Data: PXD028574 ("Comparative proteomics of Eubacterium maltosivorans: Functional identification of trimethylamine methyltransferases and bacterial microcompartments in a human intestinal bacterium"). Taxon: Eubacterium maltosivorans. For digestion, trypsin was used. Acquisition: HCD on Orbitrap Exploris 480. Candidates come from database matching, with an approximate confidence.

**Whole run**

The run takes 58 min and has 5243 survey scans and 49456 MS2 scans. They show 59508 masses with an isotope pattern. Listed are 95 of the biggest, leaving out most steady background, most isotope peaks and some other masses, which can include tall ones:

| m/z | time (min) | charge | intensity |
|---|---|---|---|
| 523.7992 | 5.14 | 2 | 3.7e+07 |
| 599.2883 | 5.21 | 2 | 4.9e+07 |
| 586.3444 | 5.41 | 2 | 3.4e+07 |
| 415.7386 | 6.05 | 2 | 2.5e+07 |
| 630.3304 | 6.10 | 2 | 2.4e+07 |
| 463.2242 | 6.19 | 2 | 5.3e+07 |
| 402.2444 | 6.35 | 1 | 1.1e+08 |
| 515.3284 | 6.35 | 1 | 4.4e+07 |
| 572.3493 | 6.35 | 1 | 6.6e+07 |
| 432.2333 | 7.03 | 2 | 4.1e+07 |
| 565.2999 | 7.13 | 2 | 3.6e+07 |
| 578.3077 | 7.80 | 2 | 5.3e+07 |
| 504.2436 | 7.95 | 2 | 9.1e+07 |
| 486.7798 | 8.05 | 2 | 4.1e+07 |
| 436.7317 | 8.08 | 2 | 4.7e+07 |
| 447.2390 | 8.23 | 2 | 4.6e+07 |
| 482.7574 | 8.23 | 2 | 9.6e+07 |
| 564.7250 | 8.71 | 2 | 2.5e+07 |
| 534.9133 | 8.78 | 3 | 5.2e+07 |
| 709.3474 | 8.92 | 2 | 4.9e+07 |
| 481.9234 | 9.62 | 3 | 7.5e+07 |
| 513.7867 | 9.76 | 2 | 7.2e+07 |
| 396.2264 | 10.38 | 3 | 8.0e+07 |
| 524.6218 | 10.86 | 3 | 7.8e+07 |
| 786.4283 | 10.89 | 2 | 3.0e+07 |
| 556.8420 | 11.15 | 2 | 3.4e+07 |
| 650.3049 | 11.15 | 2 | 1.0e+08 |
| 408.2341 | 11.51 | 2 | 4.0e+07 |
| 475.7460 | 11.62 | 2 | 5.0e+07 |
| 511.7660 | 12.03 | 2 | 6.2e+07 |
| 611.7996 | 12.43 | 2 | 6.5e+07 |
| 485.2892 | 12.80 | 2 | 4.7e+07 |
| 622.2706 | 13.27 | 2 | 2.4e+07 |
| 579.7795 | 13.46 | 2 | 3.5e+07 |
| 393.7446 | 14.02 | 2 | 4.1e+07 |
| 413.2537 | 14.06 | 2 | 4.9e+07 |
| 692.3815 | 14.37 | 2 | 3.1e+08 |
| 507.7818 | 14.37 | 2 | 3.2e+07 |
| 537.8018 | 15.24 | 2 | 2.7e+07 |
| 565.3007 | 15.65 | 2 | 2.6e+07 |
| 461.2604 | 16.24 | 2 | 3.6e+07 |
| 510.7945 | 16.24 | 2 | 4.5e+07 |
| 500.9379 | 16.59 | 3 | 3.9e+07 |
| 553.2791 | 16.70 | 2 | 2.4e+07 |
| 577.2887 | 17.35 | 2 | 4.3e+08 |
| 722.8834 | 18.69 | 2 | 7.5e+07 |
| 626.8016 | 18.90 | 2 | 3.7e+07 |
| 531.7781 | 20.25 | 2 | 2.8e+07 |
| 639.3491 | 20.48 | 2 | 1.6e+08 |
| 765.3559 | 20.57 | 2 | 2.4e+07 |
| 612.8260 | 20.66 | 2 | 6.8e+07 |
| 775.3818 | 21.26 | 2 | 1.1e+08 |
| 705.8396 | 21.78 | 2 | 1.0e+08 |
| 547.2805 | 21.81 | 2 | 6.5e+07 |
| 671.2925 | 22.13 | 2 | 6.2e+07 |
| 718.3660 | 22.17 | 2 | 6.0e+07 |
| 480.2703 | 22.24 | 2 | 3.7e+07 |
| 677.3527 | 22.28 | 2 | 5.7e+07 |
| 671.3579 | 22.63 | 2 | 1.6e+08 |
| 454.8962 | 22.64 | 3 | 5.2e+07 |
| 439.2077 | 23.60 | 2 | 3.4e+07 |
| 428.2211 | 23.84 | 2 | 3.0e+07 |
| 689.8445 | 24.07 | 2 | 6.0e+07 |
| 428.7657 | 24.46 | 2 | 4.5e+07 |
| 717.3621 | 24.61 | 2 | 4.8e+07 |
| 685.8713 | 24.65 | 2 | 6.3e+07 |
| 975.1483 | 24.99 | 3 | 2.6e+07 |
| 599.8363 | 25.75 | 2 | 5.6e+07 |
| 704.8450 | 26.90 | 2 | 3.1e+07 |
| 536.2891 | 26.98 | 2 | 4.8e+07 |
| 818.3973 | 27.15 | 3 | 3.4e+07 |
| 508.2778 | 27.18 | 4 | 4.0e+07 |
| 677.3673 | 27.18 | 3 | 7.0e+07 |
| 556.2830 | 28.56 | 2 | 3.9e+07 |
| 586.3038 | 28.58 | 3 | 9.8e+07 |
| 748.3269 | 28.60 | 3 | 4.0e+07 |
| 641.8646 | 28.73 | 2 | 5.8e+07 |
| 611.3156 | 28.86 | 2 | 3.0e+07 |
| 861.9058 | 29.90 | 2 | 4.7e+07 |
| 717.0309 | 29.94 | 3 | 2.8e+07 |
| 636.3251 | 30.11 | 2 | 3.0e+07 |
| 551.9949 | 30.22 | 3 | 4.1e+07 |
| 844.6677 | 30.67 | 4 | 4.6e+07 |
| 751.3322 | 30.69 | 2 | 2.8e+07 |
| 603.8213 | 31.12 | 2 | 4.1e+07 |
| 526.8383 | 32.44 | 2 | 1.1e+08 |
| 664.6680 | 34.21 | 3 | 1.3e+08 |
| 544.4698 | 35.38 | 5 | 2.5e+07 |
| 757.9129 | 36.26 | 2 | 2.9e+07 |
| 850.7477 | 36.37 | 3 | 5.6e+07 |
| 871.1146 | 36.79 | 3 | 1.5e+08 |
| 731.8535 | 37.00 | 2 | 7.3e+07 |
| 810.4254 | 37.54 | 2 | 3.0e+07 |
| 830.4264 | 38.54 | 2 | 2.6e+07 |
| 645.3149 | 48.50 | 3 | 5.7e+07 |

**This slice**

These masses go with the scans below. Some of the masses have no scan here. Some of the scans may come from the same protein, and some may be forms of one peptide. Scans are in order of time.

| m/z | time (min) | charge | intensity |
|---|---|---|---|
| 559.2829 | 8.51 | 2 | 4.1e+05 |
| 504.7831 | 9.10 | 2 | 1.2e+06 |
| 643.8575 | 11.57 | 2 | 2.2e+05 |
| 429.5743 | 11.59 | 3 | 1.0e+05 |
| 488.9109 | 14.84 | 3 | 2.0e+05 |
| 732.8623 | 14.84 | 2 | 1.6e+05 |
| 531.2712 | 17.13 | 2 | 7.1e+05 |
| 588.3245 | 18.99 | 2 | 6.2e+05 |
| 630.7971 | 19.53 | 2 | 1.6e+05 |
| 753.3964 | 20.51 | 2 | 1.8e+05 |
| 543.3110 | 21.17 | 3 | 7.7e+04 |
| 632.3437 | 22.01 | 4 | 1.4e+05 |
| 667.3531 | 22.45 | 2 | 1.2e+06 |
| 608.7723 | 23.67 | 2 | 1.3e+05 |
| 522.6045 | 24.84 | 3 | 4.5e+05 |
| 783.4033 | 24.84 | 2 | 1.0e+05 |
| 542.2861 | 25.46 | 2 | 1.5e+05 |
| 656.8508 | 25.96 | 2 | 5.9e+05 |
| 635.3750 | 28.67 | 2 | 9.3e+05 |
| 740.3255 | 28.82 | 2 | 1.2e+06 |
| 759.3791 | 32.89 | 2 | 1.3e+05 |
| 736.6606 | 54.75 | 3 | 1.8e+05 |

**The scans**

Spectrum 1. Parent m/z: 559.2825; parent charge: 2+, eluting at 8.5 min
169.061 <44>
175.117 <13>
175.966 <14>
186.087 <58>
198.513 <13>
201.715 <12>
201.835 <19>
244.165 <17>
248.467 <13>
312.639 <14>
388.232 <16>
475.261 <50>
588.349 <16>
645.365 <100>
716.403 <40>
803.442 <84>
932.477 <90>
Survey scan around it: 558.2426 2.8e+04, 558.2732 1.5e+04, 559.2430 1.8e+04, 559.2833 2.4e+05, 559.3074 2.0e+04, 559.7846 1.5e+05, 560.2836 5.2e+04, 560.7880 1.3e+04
Best hit: GQESAGISVNR - 99%
Assignments: 169.061: b(2)-NH3 | 175.117: y(1) | 186.087: b(2) | 388.232: y(3) | 475.261: y(4) | 588.349: y(5) | 645.365: y(6) | 716.403: y(7) | 803.442: y(8) | 932.477: y(9)

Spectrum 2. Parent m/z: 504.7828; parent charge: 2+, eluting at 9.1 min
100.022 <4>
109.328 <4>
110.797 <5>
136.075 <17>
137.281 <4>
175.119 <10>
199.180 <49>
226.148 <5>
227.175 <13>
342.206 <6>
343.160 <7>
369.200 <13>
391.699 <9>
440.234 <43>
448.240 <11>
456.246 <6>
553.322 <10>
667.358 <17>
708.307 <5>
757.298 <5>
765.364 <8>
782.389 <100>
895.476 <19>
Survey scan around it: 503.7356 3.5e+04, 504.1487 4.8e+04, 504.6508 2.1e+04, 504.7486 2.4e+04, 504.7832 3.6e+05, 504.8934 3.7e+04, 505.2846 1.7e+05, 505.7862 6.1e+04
Best hit: IIDNIAGHR - 99%
Assignments: 175.119: y(1) | 199.180: a(2) | 227.175: b(2) | 342.206: b(3) | 343.160: internal-IDN | 369.200: y(3) | 391.699: y(7)(2+) | 440.234: y(4) | 448.240: y(8)(2+) | 456.246: b(4) | 553.322: y(5) | 667.358: y(6) | 765.364: y(7)-NH3 | 782.389: y(7) | 895.476: y(8)

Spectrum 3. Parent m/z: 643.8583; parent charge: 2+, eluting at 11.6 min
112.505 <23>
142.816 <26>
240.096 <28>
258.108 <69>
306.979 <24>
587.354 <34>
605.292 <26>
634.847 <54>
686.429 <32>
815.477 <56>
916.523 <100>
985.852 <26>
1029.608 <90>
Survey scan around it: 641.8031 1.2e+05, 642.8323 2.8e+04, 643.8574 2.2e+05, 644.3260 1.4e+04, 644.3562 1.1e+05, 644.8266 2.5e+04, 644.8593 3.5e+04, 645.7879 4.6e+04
Best hit: EQITEVANRVK - 99%
Assignments: 240.096: b(2)-H2O | 258.108: b(2) | 587.354: y(5) | 634.847: precursor-H2O(2+) | 686.429: y(6) | 815.477: y(7) | 916.523: y(8) | 1029.608: y(9)

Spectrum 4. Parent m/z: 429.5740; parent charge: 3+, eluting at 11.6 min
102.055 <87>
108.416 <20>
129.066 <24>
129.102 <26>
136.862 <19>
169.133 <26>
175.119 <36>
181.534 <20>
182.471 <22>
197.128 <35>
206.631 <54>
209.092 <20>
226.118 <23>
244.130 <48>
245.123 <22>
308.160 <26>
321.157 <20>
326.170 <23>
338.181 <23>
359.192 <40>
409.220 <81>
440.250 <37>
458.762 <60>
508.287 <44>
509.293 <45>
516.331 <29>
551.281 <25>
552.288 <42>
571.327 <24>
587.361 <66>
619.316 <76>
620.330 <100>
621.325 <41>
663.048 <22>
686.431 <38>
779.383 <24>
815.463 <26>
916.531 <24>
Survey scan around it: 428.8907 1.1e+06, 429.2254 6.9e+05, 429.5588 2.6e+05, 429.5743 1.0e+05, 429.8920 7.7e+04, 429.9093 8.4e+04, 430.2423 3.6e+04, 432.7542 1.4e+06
The same neutral mass as scan 3, at another charge and at about the same time. Recurring here: that scan's y(5), y(6), y(7) and y(8).
Best hit: EQITEVANRVK - 99%
Assignments: 102.055: a(1) | 129.102: y(1)-H2O | 458.762: y(8)(2+) | 516.331: y(4) | 587.361: y(5) | 686.431: y(6) | 815.463: y(7) | 916.531: y(8)

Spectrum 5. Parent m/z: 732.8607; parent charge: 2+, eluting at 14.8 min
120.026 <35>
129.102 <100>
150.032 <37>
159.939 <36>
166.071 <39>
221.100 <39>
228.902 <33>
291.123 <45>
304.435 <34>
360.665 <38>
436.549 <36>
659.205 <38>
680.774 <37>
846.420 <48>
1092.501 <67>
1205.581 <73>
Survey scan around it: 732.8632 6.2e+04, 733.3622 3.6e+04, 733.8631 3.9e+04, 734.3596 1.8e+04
Best hit: KMIDMANAEVGSAK - 60%
Assignments: 129.102: y(1)-H2O | 846.420: y(9) | 1092.501: y(11) | 1205.581: y(12)

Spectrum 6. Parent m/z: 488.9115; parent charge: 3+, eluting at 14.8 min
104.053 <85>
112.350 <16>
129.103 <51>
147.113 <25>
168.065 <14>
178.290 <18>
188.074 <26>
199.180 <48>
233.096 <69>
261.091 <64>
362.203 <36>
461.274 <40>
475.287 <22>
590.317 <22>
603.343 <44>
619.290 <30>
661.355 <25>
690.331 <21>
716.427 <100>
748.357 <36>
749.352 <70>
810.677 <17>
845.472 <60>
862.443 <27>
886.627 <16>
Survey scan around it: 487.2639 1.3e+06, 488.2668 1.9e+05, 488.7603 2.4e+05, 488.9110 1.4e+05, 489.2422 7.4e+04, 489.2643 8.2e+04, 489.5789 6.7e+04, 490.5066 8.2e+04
Best hit: KMIDMANAEVGSAK - 99%
Assignments: 104.053: immonium M | 129.103: y(1)-H2O | 147.113: y(1) | 362.203: y(4) | 461.274: y(5) | 590.317: y(6) | 619.290: b(5) | 661.355: y(7) | 690.331: b(6)
Probably co-isolated: MEIQNITK, charge 2, m/z 488.76; its peaks: 261.091: b(2) | 475.287: y(4) | 603.343: y(5) | 716.427: y(6) | 845.472: y(7)

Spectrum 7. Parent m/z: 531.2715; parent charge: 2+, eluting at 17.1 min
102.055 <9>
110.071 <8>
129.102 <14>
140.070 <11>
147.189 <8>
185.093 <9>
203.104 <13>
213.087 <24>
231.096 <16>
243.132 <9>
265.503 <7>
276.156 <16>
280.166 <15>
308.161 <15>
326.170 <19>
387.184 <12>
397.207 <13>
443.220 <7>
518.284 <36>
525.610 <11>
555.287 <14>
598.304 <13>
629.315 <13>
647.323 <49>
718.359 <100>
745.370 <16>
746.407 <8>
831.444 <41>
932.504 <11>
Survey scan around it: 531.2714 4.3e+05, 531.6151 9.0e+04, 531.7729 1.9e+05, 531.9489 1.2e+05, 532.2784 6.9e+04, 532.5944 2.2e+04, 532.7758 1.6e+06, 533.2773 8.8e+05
Best hit: ETLAELEEK - 99%
Assignments: 102.055: a(1) | 129.102: y(1)-H2O | 203.104: a(2) | 213.087: b(2)-H2O | 231.096: b(2) | 243.132: internal-EL | 276.156: y(2) | 326.170: b(3)-H2O | 387.184: y(3)-H2O | 397.207: b(4)-H2O | 518.284: y(4) | 629.315: y(5)-H2O | 647.323: y(5) | 718.359: y(6) | 831.444: y(7) | 932.504: y(8)

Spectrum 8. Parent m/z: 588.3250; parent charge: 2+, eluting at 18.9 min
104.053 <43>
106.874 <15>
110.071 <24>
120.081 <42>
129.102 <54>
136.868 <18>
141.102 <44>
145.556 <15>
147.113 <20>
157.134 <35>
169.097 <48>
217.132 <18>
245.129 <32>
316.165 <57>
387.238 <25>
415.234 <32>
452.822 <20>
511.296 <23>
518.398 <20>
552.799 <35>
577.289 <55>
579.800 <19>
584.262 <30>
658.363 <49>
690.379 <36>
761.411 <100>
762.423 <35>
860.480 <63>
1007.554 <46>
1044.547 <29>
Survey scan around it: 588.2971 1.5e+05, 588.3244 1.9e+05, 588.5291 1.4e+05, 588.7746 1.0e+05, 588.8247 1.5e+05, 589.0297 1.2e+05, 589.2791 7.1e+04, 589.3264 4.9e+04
Best hit: APFVAITGTNGK - 99%
Assignments: 120.081: immonium F | 129.102: y(1)-H2O | 141.102: a(2) | 147.113: y(1) | 169.097: b(2) | 217.132: internal-PF-CO | 245.129: internal-PF | 316.165: b(3) | 387.238: a(4) | 415.234: b(4) | 552.799: y(11)(2+) | 577.289: y(6) | 579.800: precursor-NH3(2+) | 690.379: y(7) | 761.411: y(8) | 860.480: y(9) | 1007.554: y(10)

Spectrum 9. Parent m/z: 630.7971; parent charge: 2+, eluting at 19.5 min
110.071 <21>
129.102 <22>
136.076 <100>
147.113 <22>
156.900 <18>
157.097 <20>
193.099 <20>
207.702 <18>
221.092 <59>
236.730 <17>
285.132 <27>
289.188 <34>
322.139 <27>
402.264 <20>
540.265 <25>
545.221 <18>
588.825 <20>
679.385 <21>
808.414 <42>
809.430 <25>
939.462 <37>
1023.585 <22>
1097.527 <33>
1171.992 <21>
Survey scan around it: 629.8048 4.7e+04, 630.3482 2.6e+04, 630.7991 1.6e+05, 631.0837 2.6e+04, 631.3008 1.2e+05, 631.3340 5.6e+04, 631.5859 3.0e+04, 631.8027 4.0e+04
Best hit: YGTMENYIAAK - 99%
Assignments: 129.102: y(1)-H2O | 136.076: immonium Y | 147.113: y(1) | 193.099: a(2) | 221.092: b(2) | 289.188: y(3) | 322.139: b(3) | 402.264: y(4) | 540.265: y(10)-H2O(2+) | 679.385: y(6) | 808.414: y(7) | 939.462: y(8) | 1097.527: y(10)

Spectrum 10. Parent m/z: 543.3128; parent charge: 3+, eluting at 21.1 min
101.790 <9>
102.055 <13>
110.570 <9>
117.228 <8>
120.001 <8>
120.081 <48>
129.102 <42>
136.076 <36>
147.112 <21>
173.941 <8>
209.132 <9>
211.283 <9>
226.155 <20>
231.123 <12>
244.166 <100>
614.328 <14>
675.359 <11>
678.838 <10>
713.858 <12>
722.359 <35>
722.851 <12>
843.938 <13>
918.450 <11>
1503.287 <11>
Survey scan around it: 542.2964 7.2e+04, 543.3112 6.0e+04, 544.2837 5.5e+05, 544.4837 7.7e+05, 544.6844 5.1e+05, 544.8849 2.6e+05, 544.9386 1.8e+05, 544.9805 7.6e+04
Best hit: no confident match

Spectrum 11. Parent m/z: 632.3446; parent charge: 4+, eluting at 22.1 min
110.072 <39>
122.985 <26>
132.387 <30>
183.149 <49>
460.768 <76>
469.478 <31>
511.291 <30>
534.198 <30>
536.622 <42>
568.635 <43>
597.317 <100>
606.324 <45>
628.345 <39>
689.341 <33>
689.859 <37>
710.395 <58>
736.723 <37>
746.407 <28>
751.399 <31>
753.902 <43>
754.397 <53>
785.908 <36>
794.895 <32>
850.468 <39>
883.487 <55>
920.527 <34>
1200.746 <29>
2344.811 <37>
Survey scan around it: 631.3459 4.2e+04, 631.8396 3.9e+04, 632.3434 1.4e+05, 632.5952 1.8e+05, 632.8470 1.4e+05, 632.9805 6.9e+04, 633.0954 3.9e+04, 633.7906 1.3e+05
Best hit: VRVEYVHHIEDKTPLIGQHQK - 90%
Assignments: 110.072: immonium H | 460.768: y(8)(2+) | 511.291: y(9)(2+) | 568.635: b(14)(3+) | 597.317: y(5) | 606.324: b(15)(3+) | 689.341: b(11)(2+) | 710.395: y(6) | 746.407: b(6) | 751.399: b(19)(3+) | 883.487: b(7) | 920.527: y(8)

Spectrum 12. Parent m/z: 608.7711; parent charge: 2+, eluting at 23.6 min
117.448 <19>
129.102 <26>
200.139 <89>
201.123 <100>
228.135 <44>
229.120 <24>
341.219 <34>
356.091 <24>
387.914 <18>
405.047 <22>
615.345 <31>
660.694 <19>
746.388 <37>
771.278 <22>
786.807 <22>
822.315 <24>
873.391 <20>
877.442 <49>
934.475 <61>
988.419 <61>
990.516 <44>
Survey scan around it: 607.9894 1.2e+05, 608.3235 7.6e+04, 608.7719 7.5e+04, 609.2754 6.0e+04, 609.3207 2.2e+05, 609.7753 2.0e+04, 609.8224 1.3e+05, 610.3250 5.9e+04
Best hit: DLDDYETFAK - 60%
Assignments: 129.102: y(1)-H2O | 200.139: y(2)-H2O | 201.123: a(2) | 229.120: b(2) | 873.391: y(7) | 988.419: y(8)
Probably co-isolated: NIIMMGPTGVGK, charge 2, m/z 609.32; its peaks: 228.135: b(2) | 341.219: b(3) | 615.345: y(7) | 746.388: y(8) | 990.516: y(10)

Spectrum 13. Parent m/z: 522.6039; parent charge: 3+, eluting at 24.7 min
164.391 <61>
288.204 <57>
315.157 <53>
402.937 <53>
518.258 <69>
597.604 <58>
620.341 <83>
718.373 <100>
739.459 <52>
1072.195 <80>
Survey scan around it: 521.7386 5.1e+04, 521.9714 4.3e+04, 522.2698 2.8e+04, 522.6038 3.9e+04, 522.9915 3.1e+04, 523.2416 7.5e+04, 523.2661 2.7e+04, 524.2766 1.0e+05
Best hit: KGAYVTPMSIDDLR - 90%
Assignments: 288.204: y(2) | 518.258: y(4) | 620.341: b(6) | 718.373: y(6)

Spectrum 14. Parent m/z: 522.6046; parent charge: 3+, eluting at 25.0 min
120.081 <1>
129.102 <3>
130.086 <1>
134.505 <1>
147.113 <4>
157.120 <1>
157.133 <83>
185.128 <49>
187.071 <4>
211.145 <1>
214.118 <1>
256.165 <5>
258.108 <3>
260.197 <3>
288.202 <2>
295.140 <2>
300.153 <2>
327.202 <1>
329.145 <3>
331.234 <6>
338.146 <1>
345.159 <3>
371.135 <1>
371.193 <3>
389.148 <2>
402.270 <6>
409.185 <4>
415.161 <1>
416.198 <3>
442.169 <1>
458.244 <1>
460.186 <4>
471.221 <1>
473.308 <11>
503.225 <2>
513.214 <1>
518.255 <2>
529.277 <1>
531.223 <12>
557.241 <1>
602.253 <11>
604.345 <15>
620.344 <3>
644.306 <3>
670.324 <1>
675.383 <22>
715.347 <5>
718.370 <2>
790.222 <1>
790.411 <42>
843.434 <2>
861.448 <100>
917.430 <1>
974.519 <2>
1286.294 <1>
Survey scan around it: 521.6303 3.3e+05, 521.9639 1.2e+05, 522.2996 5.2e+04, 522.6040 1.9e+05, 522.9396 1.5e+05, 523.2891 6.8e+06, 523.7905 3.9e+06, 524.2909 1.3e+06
Same precursor as scan 13 and at about the same time. The peaks in common include that scan's b(6), y(2), y(4) and y(6).
Best hit: KGAYVTPMSIDDLR - 70% / TDSKTASETTAVNIK - 10%
Another sequence also explains some of the peaks.
Assignments (top candidate): 120.081: b(3)-H2O(2+) | 288.202: y(2) | 416.198: y(7)-H2O(2+) | 518.255: y(4) | 620.344: b(6) | 718.370: y(6)
Probably co-isolated: ALADAMAAAIK, charge 2, m/z 523.29; its peaks: 147.113: y(1) | 185.128: b(2) | 256.165: b(3) | 260.197: y(2) | 331.234: y(3) | 371.193: b(4) | 402.270: y(4) | 473.308: y(5) | 604.345: y(6) | 644.306: b(7) | 675.383: y(7) | 715.347: b(8) | 790.411: y(8) | 861.448: y(9)

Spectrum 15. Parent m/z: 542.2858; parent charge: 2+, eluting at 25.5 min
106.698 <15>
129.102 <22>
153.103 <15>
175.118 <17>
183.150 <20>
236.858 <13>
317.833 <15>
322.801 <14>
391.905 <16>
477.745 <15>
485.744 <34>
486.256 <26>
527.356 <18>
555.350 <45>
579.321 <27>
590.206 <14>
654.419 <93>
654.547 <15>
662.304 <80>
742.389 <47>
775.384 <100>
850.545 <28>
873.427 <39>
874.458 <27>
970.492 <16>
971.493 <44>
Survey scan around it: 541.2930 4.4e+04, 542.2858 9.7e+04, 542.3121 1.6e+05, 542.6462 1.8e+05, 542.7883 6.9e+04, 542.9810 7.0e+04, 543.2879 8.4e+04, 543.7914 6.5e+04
Best hit: LPMYYGLAR - 99%
Assignments: 175.118: y(1) | 183.150: a(2) | 485.744: y(8)(2+) | 579.321: y(5) | 742.389: y(6) | 873.427: y(7) | 970.492: y(8)
Probably co-isolated: KLEAIVPVINNQMR, charge 3, m/z 542.31; its peaks: 555.350: b(5) | 654.419: b(6) | 662.304: y(5) | 775.384: y(6) | 874.458: y(7)

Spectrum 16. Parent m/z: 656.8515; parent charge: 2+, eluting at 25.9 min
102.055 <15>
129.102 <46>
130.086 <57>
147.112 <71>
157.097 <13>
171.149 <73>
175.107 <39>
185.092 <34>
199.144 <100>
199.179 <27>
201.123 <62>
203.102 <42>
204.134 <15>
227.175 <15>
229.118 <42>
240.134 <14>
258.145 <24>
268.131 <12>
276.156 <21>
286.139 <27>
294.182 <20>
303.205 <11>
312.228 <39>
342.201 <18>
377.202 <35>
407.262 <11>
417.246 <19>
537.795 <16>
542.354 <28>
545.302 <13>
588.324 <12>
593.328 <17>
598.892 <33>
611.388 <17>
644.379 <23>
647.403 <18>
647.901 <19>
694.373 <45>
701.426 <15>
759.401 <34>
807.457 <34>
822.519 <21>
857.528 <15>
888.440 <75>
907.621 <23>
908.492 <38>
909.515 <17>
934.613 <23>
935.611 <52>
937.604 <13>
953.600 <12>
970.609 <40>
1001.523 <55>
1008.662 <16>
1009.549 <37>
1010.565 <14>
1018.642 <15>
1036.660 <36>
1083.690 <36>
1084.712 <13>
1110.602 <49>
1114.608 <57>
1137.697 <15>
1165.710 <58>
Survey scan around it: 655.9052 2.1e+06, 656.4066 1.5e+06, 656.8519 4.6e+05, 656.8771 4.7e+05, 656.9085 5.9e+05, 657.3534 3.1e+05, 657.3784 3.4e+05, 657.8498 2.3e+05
Best hit: TTTTTLTGEIFK - 99%
Assignments: 102.055: immonium E | 129.102: y(1)-H2O | 130.086: y(1)-NH3 | 147.112: y(1) | 175.107: a(2) | 185.092: b(2)-H2O | 203.102: b(2) | 276.156: a(3) | 286.139: b(3)-H2O | 294.182: y(2) | 407.262: y(3) | 593.328: y(5) | 694.373: y(6) | 807.457: y(7) | 1001.523: b(10)-H2O | 1009.549: y(9) | 1110.602: y(10)
Probably co-isolated: VVLLEDVQNVGK, charge 2, m/z 656.88; its peaks: 199.144: b(2) | 204.134: y(2) | 312.228: b(3) | 417.246: y(4) | 545.302: y(5) | 759.401: y(7) | 888.440: y(8) | 1114.608: y(10)

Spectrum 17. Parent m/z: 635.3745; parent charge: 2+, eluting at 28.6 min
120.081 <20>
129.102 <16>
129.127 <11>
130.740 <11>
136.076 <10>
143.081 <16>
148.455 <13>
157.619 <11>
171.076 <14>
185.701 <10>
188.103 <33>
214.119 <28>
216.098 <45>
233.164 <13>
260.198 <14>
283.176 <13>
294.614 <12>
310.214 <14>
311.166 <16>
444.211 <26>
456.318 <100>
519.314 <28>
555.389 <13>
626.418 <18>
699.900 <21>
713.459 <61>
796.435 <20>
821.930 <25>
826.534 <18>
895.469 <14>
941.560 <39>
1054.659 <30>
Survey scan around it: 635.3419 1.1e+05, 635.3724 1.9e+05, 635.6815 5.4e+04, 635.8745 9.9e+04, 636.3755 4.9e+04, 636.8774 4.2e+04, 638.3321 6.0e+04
Best hit: NTLDISAVPVLK - 99%
Assignments: 129.102: y(1)-H2O | 188.103: a(2) | 216.098: b(2) | 260.198: y(2) | 310.214: internal-PVL | 311.166: b(3)-H2O | 444.211: b(4) | 456.318: y(4) | 519.314: y(10)-NH3(2+) | 555.389: y(5) | 626.418: y(6) | 713.459: y(7) | 796.435: b(8)-H2O | 826.534: y(8) | 941.560: y(9) | 1054.659: y(10)

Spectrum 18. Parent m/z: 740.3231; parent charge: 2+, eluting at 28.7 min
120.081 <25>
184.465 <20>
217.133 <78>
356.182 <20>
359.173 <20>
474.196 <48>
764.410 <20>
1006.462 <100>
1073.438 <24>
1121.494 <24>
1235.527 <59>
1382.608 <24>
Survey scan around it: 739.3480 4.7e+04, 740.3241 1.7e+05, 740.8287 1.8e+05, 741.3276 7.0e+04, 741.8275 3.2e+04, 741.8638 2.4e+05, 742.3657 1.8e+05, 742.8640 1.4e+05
Best hit: PFNDPEMEELMK - 85%
Assignments: 120.081: immonium F | 217.133: a(2) | 359.173: b(3) | 474.196: b(4) | 1006.462: y(8) | 1121.494: y(9) | 1235.527: y(10) | 1382.608: y(11)

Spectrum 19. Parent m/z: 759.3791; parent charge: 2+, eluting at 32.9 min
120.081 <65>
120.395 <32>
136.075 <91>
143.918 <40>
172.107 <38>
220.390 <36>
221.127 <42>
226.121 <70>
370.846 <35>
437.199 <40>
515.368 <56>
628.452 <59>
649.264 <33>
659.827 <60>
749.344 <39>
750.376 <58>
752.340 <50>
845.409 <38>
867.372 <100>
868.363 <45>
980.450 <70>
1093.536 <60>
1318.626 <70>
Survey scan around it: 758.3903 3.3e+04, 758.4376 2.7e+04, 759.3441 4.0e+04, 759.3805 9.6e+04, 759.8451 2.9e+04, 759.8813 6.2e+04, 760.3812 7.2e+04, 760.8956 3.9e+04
Best hit: QAPQIIDSLDMMR - 99%
Assignments: 172.107: a(2) | 437.199: y(3) | 659.827: y(11)(2+) | 750.376: precursor-H2O(2+) | 752.340: y(6) | 867.372: y(7) | 980.450: y(8) | 1093.536: y(9)

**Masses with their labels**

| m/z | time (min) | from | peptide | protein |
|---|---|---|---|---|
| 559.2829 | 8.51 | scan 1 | GQESAGISVNR | purF |
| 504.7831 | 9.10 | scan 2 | IIDNIAGHR | GntR family transcriptional regulator (A0A4P9C8E7) |
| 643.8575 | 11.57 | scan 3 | EQITEVANRVK | aroF |
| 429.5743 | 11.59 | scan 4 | EQITEVANRVK | aroF |
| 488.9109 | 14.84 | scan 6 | KMIDMANAEVGSAK | Thymidine kinase (A0A4P9CBW5) |
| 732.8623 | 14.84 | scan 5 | KMIDMANAEVGSAK (uncertain) | Thymidine kinase (A0A4P9CBW5), if the peptide is right |
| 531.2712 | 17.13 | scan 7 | ETLAELEEK | murD |
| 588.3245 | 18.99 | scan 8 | APFVAITGTNGK | murD |
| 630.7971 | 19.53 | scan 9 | YGTMENYIAAK | murD |
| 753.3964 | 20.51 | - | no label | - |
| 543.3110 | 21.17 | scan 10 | no label | - |
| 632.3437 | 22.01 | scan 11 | VRVEYVHHIEDKTPLIGQHQK | GntR family transcriptional regulator (A0A4P9C8E7) |
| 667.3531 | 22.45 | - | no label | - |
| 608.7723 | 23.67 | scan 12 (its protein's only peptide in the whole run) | DLDDYETFAK (uncertain) | NOL1/NOP2/sun family putative RNA methylase (A0A4P9CAV4), if the peptide is right (rests on one peptide) |
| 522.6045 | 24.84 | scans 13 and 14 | KGAYVTPMSIDDLR | GntR family transcriptional regulator (A0A4P9C8E7) |
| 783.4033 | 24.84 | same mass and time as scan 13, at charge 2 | KGAYVTPMSIDDLR | GntR family transcriptional regulator (A0A4P9C8E7) |
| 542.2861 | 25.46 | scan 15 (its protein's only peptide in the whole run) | LPMYYGLAR | dTDP-4-amino-4,6-dideoxygalactose transaminase (A0A4P9C3J4) (rests on one peptide) |
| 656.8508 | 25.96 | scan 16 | TTTTTLTGEIFK | murD |
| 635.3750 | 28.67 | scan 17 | NTLDISAVPVLK | aroF |
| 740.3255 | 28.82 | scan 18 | PFNDPEMEELMK | aroF |
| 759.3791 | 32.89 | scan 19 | QAPQIIDSLDMMR | deoC |
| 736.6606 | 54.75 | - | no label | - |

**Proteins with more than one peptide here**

- Scans 2, 11 and 13: 3 peptides of GntR family transcriptional regulator (CPZ25_010585, A0A4P9C8E7). These scans cover residues 78-91 and 173-202 of its 226 residues. Scan 14 may belong here too.
- Scans 3, 4, 17 and 18: 3 peptides of 3-deoxy-7-phosphoheptulonate synthase (aroF, A0A4V1GMA9). These scans cover residues 3-14, 58-68 and 197-208 of its 289 residues.
- Scans 7, 8, 9 and 16: 4 peptides of UDP-N-acetylmuramoylalanine--D-glutamate ligase (murD, A0A2A5TG47). These scans cover residues 48-56, 113-136 and 198-208 of its 458 residues.